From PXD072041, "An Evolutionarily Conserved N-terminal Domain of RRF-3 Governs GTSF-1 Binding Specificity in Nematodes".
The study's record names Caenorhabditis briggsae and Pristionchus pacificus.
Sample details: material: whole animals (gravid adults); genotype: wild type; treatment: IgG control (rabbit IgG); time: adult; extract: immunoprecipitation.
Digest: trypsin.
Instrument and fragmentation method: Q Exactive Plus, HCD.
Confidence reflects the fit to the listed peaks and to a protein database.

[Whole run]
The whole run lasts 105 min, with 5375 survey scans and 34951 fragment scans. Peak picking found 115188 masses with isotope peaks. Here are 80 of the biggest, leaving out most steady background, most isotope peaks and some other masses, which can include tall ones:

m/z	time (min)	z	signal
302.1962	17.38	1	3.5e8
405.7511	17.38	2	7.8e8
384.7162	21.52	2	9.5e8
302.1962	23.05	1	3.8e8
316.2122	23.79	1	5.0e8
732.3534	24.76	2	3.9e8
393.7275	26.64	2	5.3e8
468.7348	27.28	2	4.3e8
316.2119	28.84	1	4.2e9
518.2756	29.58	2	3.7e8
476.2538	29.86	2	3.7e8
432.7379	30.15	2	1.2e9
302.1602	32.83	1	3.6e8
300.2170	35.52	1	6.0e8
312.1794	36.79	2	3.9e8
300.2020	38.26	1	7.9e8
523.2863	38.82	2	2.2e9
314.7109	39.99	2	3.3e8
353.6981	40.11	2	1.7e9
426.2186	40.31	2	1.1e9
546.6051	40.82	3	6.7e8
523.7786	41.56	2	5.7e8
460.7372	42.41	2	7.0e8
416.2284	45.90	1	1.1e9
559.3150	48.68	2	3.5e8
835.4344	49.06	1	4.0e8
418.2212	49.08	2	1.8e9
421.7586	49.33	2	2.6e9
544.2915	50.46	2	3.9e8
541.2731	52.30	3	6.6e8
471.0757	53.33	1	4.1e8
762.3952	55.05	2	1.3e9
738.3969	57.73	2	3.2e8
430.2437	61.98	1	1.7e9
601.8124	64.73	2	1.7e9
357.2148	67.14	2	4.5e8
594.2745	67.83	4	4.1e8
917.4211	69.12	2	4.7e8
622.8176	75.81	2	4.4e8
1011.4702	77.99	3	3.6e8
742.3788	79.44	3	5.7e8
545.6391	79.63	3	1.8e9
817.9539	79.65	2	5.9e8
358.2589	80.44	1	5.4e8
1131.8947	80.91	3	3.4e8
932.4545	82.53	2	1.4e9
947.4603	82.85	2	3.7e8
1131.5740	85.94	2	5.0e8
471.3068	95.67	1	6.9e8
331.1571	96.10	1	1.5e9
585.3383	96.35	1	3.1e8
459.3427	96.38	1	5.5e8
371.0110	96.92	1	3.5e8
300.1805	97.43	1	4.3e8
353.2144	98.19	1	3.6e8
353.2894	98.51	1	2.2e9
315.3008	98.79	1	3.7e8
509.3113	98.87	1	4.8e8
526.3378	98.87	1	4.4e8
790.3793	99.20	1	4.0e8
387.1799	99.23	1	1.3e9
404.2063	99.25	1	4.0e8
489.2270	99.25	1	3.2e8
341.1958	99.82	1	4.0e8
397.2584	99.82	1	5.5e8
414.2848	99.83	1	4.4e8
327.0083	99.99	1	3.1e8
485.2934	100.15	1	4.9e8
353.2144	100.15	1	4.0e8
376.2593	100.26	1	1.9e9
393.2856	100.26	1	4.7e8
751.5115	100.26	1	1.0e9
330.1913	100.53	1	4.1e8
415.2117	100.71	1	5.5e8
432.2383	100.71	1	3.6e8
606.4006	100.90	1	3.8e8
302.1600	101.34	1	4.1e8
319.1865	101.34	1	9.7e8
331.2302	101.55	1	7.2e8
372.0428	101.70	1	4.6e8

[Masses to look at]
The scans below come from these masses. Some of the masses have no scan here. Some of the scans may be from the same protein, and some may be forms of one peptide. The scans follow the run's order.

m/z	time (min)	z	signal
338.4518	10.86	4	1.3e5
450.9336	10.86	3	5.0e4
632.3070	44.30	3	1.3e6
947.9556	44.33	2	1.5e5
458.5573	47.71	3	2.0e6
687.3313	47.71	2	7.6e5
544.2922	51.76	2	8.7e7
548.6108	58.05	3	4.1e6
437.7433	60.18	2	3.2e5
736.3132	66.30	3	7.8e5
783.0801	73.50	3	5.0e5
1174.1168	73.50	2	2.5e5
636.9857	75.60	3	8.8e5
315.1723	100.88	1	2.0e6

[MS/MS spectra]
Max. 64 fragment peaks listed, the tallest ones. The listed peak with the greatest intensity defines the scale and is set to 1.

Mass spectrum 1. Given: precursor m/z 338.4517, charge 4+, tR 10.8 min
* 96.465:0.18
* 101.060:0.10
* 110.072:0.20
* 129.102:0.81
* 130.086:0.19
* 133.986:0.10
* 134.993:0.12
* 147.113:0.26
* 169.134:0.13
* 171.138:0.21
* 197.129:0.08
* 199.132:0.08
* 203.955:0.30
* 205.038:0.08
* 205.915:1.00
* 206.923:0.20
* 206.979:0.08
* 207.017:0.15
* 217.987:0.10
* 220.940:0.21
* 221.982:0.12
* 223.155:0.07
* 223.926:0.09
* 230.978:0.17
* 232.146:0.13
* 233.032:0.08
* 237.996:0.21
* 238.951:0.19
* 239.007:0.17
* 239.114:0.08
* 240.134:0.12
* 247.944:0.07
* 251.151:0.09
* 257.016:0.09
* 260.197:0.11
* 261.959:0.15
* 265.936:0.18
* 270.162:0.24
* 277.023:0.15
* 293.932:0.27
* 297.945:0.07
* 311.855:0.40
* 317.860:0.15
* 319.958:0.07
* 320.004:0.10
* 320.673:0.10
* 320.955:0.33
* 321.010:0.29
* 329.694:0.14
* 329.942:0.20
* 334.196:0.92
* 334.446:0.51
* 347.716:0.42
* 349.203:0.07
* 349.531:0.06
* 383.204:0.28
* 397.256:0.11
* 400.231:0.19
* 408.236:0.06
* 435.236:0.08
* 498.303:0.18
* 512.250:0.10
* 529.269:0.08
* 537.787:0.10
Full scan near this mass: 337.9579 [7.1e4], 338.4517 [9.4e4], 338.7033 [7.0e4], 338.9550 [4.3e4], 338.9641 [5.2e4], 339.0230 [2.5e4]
Peak labels: 110.072: immonium H, 129.102: y1-H2O, 130.086: y1-NH3, 147.113: y1, 199.132: y3^2, 232.146: y6^3, 260.197: y2, 317.860: y8^3, 320.673: b5-NH3^2, 334.196: precursor-NH3^4, 334.446: precursor-NH3^4+i, 347.716: y6^2, 383.204: b3-NH3, 397.256: y3, 400.231: b3, 408.236: y10^3, 435.236: internal PVTH, 498.303: y4, 512.250: b4-NH3, 529.269: b4, 537.787: b9-NH3^2
Proposed peptides:
1. KRDEKPVTHIK, 99%

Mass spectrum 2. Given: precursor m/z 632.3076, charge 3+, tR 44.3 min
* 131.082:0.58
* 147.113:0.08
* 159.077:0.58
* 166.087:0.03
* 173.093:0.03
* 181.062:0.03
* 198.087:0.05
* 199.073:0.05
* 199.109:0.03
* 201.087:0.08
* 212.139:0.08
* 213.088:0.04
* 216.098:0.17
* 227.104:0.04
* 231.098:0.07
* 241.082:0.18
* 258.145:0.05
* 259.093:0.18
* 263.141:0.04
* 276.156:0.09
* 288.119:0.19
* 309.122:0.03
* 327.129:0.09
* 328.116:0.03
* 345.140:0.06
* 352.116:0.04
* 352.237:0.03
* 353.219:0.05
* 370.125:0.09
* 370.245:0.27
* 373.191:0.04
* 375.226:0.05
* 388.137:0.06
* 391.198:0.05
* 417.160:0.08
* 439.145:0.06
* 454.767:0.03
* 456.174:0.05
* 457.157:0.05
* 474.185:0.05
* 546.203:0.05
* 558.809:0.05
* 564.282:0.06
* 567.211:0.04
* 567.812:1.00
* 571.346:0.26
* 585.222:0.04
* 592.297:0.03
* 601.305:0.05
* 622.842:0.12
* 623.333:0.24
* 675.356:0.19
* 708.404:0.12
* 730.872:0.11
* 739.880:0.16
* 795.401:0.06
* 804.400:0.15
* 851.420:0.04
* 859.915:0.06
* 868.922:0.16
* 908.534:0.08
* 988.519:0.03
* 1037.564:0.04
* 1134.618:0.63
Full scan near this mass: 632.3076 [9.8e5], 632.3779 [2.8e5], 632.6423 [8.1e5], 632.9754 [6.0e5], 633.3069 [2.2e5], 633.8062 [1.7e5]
Peak labels: 131.082: a2, 147.113: y1, 159.077: b2, 173.093: internal AE-CO, 198.087: internal SQ-H2O, 199.109: internal PE-CO, 201.087: internal AE, 216.098: internal SQ, 227.104: internal PE, 231.098: internal EE-CO, 241.082: internal EE-H2O, 258.145: y2-H2O, 259.093: internal EE, 276.156: y2, 288.119: b3, 327.129: internal ESQ-H2O, 345.140: internal ESQ, 370.125: internal EEE-H2O, 375.226: y3, 388.137: internal EEE, 417.160: b4, 454.767: y8^2, 474.185: internal EESQ, 546.203: b5, 558.809: y10-H2O^2, 564.282: internal PESLH, 567.812: y10^2, 571.346: y5, 622.842: y11-H2O^2, 623.333: y11-NH3^2, 675.356: y12^2, 708.404: y6, 730.872: y13-H2O^2, 739.880: y13^2, 795.401: y14-H2O^2, 804.400: y14^2, 859.915: y15-H2O^2, 868.922: y15^2, 1037.564: y9, 1134.618: y10
Proposed peptides:
1. SAEEESQPESLHPVVEK, 99%

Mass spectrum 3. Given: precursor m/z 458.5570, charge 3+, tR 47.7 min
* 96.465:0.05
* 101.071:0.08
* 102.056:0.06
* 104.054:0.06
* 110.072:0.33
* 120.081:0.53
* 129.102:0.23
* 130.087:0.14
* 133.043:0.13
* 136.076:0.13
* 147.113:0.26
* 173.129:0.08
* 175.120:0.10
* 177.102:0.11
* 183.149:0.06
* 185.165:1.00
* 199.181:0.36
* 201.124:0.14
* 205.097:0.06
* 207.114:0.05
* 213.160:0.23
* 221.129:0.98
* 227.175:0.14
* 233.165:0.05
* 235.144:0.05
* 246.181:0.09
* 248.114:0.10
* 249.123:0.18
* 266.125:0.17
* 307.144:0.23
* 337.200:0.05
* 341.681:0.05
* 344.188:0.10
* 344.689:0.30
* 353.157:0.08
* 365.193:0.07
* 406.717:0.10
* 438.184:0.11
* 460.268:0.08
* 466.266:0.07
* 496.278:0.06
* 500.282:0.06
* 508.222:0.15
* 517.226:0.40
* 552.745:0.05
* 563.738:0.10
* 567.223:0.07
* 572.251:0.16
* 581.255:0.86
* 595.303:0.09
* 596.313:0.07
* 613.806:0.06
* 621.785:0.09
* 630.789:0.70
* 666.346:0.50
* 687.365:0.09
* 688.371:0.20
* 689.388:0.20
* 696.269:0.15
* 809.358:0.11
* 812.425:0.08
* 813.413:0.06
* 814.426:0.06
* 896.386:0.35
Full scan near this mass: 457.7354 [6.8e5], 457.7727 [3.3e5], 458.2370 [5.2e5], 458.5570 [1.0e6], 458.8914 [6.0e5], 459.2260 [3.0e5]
Peak labels: 102.056: immonium E, 104.054: immonium M, 110.072: immonium H, 129.102: y1-H2O, 130.087: y1-NH3, 133.043: immonium C(cam), 147.113: y1, 173.129: internal SI-CO, 185.165: a2, 201.124: internal SI, 213.160: b2, 266.125: internal GAH, 307.144: y2, 353.157: internal GAHS, 365.193: internal VGAH, 438.184: y3, 460.268: b5-H2O, 508.222: y8-H2O^2, 517.226: y8^2, 552.745: y9^2, 567.223: y4, 572.251: y10-H2O^2, 581.255: y10^2, 621.785: y11-H2O^2, 630.789: y11^2, 696.269: y5, 809.358: y6, 896.386: y7
Proposed peptides:
1. IVGAHSIEEMC[+57.0215]K, 99%

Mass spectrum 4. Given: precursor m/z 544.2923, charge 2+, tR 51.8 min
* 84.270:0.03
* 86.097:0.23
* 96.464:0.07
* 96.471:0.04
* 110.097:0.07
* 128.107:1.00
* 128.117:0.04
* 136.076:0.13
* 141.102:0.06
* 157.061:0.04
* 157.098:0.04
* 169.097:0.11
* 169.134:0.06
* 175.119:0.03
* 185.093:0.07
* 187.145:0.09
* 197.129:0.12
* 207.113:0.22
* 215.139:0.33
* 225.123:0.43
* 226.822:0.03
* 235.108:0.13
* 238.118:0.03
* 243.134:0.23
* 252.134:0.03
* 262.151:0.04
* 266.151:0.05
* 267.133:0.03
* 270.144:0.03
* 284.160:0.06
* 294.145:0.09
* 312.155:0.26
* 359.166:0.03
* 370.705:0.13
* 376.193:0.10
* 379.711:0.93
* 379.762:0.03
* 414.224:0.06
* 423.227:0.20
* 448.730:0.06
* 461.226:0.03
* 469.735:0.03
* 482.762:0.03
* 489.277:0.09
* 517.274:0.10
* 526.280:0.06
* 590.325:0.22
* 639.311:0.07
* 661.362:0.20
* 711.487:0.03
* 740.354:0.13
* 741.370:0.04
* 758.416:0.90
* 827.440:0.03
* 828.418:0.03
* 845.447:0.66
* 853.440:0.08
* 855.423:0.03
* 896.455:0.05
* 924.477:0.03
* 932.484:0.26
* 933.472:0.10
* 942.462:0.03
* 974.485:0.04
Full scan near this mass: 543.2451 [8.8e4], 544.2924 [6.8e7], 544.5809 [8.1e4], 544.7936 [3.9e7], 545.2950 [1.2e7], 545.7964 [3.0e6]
Peak labels: -
Proposed peptides: no peptide assigned

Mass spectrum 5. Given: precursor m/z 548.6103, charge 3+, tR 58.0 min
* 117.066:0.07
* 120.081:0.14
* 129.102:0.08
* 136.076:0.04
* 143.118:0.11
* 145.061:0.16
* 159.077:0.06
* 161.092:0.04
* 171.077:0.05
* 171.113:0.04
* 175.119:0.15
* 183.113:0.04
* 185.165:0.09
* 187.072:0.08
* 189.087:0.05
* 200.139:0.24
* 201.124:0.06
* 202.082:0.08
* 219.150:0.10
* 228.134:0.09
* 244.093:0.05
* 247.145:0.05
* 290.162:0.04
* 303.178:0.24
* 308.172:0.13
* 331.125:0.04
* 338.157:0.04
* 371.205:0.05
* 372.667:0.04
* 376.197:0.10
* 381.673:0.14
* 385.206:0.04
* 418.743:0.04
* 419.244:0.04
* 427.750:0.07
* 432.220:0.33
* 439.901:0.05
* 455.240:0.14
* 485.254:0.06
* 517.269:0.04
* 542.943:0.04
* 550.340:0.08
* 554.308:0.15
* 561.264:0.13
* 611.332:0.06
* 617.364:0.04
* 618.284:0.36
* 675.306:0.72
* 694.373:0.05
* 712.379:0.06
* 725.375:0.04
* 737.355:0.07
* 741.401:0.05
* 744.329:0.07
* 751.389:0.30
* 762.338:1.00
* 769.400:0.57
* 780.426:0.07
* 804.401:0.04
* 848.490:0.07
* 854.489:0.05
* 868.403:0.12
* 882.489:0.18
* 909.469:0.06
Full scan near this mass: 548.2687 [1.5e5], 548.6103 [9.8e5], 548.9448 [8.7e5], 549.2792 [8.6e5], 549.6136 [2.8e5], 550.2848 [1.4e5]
Peak labels: 117.066: internal SG-CO, 120.081: immonium F, 143.118: a2, 145.061: internal SG, 159.077: internal GT, 171.113: b2, 175.119: y1, 183.113: internal IS-H2O, 187.072: internal GE, 201.124: internal IS, 202.082: internal SGG, 219.150: internal FV-CO, 244.093: internal GGE, 247.145: internal FV, 290.162: b3-H2O, 303.178: y3, 308.172: b3, 331.125: internal SGGE, 338.157: y7^2, 372.667: y8-H2O^2, 376.197: b8-H2O^2, 381.673: y8^2, 385.206: b8^2, 432.220: y4, 455.240: b4, 554.308: b5, 561.264: y5, 611.332: b6, 618.284: y6, 675.306: y7, 694.373: b7-H2O, 712.379: b7, 737.355: y15^2, 741.401: a8, 744.329: y8-H2O, 751.389: b8-H2O, 762.338: y8, 769.400: b8, 854.489: a9, 882.489: b9
Proposed peptides:
1. GIHFVGTGISGGEEGAR, 99%

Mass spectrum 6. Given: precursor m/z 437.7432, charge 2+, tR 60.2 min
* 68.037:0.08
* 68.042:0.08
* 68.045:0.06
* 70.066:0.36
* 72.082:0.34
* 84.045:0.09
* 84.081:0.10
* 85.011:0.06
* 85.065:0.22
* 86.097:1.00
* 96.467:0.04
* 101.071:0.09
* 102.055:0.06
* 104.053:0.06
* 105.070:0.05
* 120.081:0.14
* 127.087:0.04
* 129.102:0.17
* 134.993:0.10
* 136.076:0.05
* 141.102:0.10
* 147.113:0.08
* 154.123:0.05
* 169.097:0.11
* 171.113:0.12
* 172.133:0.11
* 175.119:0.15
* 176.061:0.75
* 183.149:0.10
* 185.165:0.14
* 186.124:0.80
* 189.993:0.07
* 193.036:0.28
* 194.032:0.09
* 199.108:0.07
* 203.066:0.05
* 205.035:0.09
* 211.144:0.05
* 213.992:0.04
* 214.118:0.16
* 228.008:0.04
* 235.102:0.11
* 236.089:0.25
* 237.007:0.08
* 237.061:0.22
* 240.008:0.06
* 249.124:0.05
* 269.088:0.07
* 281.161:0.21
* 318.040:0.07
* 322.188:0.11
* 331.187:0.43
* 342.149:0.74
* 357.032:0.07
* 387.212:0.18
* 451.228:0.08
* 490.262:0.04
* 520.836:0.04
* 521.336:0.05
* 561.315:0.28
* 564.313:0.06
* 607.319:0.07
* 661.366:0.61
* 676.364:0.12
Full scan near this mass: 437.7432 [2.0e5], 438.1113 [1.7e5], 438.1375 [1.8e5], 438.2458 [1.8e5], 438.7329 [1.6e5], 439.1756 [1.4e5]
Peak labels: 70.066: immonium P, 72.082: immonium V, 84.045: immonium E-H2O, 86.097: immonium L/I, 102.055: immonium E, 120.081: immonium F, 175.119: y1, 186.124: a2, 214.118: b2, 322.188: y2, 331.187: y5^2, 451.228: y3, 564.313: y4, 661.366: y5
Proposed peptides:
1. NVPIEFR, 75%

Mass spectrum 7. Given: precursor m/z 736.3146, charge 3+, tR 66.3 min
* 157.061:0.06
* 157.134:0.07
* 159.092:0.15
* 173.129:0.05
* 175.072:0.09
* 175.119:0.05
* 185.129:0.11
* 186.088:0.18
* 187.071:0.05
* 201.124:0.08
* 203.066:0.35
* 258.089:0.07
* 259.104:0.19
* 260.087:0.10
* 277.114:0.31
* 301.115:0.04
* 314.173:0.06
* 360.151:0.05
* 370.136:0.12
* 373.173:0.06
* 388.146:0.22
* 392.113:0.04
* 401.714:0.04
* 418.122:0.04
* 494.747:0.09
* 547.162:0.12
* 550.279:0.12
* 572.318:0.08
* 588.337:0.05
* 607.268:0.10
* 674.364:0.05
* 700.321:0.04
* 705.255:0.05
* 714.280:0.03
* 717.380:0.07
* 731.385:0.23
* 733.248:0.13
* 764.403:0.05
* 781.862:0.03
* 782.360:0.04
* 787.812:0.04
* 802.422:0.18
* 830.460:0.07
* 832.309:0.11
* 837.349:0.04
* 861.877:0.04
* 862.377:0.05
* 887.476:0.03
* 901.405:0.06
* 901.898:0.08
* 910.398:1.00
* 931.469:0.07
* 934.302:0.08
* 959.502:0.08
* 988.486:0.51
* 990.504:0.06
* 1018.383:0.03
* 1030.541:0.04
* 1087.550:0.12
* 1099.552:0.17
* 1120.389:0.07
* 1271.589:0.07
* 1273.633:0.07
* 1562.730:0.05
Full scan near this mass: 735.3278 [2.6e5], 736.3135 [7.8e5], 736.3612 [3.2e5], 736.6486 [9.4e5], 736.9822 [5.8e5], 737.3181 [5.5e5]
Peak labels: 159.092: immonium W, 175.072: a2, 186.088: internal GQ, 187.071: internal GE, 203.066: b2, 258.089: internal PC[+57.0215], 260.087: b3, 301.115: internal DGQ, 360.151: a4, 370.136: b4-H2O, 388.146: b4, 401.714: y8^2, 418.122: internal PC[+57.0215]C[+57.0215], 494.747: y10^2, 547.162: internal PC[+57.0215]C[+57.0215]E, 674.364: y6, 731.385: y7, 733.248: internal PC[+57.0215]C[+57.0215]EW, 781.862: y14^2, 782.360: y14^2+i, 802.422: y8, 832.309: internal PC[+57.0215]C[+57.0215]EWV, 861.877: y15^2, 862.377: y15^2+i, 910.398: y16^2, 931.469: y9, 934.302: b8, 988.486: y10, 1087.550: y11, 1120.389: b9, 1273.633: y12
Proposed peptides:
1. SDGQPC[+57.0215]C[+57.0215]EWVGEAGSGHFVK, 99%

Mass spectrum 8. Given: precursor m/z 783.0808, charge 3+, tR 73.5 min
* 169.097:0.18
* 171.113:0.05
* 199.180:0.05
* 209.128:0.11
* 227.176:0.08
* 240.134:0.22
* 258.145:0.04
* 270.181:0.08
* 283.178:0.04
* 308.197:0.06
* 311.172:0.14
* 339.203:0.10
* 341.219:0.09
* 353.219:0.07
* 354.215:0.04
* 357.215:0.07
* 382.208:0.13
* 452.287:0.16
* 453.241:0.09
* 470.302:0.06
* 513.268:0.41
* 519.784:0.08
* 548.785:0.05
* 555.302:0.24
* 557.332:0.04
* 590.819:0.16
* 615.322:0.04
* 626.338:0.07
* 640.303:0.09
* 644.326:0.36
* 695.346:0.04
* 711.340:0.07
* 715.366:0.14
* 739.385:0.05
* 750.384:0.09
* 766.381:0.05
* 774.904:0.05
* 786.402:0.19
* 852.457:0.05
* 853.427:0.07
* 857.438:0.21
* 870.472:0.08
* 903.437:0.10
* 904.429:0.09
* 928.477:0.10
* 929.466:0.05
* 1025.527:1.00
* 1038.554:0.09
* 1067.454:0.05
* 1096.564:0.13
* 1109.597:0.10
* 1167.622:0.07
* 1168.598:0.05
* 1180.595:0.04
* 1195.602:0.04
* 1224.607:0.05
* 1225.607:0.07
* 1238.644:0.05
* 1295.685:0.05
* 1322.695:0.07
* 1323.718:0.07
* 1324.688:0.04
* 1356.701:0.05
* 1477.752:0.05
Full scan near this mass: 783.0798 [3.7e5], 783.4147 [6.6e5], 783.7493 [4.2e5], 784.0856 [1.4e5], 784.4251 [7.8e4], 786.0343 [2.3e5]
Peak labels: 169.097: internal AP, 171.113: b2, 240.134: internal AAP, 258.145: y2-H2O, 270.181: b3, 311.172: internal AAPA, 339.203: b4-H2O, 357.215: b4, 382.208: internal PAAAA, 452.287: b5-H2O, 470.302: b5, 513.268: y11^2, 548.785: y12^2, 557.332: b6, 644.326: y6, 715.366: y7, 739.385: y17^2, 774.904: y18^2, 786.402: y8, 852.457: b11-H2O, 857.438: y9, 870.472: b11, 928.477: y10, 1025.527: y11, 1038.554: b13, 1096.564: y12, 1109.597: b14, 1238.644: y14, 1322.695: b17, 1477.752: y17
Proposed peptides:
1. GLVSISGGGAAPAAAAAPAAAAPAAEEK, 99%

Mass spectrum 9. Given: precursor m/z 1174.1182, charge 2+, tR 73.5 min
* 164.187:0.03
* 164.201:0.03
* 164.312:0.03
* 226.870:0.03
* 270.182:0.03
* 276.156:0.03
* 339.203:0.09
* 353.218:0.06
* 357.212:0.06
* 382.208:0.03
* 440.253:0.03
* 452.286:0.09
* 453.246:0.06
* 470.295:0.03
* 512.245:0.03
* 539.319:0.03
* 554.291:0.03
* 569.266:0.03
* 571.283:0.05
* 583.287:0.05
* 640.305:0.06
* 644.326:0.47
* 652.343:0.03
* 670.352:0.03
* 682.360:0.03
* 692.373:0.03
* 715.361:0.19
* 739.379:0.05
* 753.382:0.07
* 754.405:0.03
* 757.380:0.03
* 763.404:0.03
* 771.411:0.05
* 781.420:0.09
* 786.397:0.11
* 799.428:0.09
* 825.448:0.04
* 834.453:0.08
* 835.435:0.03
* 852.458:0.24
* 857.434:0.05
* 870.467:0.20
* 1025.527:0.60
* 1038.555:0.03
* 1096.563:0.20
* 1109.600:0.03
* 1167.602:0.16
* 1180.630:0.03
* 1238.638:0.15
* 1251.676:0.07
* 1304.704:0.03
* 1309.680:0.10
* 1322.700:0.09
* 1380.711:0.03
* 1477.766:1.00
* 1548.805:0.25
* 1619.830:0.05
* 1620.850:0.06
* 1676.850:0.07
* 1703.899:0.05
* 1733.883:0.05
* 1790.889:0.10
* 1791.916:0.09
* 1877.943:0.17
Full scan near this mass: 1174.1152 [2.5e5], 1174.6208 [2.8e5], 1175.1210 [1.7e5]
Same neutral mass as scan 8, in a different charge state and at about the same time. Recurring here: that scan's y7, y8, y9, y11, y12, y14, y17 and y17^2.
Peak labels: 270.182: b3, 276.156: y2, 339.203: b4-H2O, 357.212: b4, 382.208: internal PAAAA, 452.286: b5-H2O, 453.246: internal PAAAAA, 470.295: b5, 539.319: b6-H2O, 644.326: y6, 715.361: y7, 739.379: y17^2, 781.420: b10-H2O, 786.397: y8, 799.428: b10, 852.458: b11-H2O, 857.434: y9, 870.467: b11, 1025.527: y11, 1038.555: b13, 1096.563: y12, 1109.600: b14, 1167.602: y13, 1180.630: b15, 1238.638: y14, 1251.676: b16, 1304.704: b17-H2O, 1309.680: y15, 1322.700: b17, 1380.711: y16, 1477.766: y17, 1548.805: y18, 1619.830: y19, 1676.850: y20, 1703.899: b22, 1733.883: y21, 1790.889: y22, 1877.943: y23
Proposed peptides:
1. GLVSISGGGAAPAAAAAPAAAAPAAEEK, 99%

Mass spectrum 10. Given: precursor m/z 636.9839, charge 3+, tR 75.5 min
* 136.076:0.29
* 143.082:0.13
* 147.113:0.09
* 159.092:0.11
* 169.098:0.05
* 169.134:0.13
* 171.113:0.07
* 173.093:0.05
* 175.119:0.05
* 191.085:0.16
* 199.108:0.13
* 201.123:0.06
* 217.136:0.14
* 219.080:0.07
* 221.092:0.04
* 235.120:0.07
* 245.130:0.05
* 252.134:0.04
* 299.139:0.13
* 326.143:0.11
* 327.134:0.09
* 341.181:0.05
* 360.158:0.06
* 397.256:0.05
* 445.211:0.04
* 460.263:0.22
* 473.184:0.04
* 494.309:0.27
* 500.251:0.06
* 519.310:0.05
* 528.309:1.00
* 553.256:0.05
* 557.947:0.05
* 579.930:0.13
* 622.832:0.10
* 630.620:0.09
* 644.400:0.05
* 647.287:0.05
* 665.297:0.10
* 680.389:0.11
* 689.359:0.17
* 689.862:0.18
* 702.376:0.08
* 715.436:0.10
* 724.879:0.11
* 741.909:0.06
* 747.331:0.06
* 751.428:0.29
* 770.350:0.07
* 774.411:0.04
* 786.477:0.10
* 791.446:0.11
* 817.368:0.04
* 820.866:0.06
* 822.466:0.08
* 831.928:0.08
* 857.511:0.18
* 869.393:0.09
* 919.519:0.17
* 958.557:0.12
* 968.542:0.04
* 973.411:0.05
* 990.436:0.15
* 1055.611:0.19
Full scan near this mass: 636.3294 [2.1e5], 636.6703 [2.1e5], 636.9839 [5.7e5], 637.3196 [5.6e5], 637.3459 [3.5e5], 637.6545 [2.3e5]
Peak labels: 136.076: immonium Y, 147.113: y1, 159.092: immonium W, 221.092: b2, 397.256: y3, 445.211: internal PSIM[+15.9949], 460.263: y8^2, 494.309: y4, 500.251: b5-H2O, 622.832: y12^2, 647.287: b6-H2O, 665.297: b6, 680.389: y5, 751.428: y6, 822.466: y7, 919.519: y8, 973.411: b10-NH3, 990.436: b10
Proposed peptides:
1. YGPSIM[+15.9949]PGGNPAAWPHIK, 99%

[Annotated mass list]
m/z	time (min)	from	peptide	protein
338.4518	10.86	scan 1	KRDEKPVTHIK	Lipid scramblase CLPTM1L (A0A8R1Z2R7)
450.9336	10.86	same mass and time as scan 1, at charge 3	KRDEKPVTHIK	Lipid scramblase CLPTM1L (A0A8R1Z2R7)
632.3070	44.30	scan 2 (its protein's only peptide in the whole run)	SAEEESQPESLHPVVEK	Wah-1 (A0A2A6CCP5) (rests on one peptide)
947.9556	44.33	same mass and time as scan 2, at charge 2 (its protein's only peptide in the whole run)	SAEEESQPESLHPVVEK	Wah-1 (A0A2A6CCP5) (rests on one peptide)
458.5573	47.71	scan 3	IVGAHSIEEMC[+57.0215]K	6-phosphogluconate dehydrogenase, decarboxylating (A0A2A6BDU8)
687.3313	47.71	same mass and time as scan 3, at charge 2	IVGAHSIEEMC[+57.0215]K	6-phosphogluconate dehydrogenase, decarboxylating (A0A2A6BDU8)
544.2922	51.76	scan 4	unlabelled	-
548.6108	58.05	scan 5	GIHFVGTGISGGEEGAR	6-phosphogluconate dehydrogenase, decarboxylating (A0A2A6BDU8)
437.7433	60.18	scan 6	NVPIEFR (uncertain)	Lipid scramblase CLPTM1L (A0A8R1Z2R7), if the peptide is right
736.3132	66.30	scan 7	SDGQPC[+57.0215]C[+57.0215]EWVGEAGSGHFVK	6-phosphogluconate dehydrogenase, decarboxylating (A0A2A6BDU8)
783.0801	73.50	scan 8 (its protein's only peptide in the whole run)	GLVSISGGGAAPAAAAAPAAAAPAAEEK	Large ribosomal subunit protein P2 (A0A454Y5J9) (rests on one peptide)
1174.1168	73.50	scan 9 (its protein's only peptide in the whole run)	GLVSISGGGAAPAAAAAPAAAAPAAEEK	Large ribosomal subunit protein P2 (A0A454Y5J9) (rests on one peptide)
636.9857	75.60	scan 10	YGPSIM[+15.9949]PGGNPAAWPHIK	6-phosphogluconate dehydrogenase, decarboxylating (A0A2A6BDU8)
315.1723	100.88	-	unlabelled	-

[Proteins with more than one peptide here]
- Scans 3, 5, 7 and 10: 4 peptides of 6-phosphogluconate dehydrogenase, decarboxylating (WBGene00093710, A0A2A6BDU8, Pristionchus pacificus). These scans cover residues 998-1009, 1066-1100 and 1110-1129 of its 1430 residues.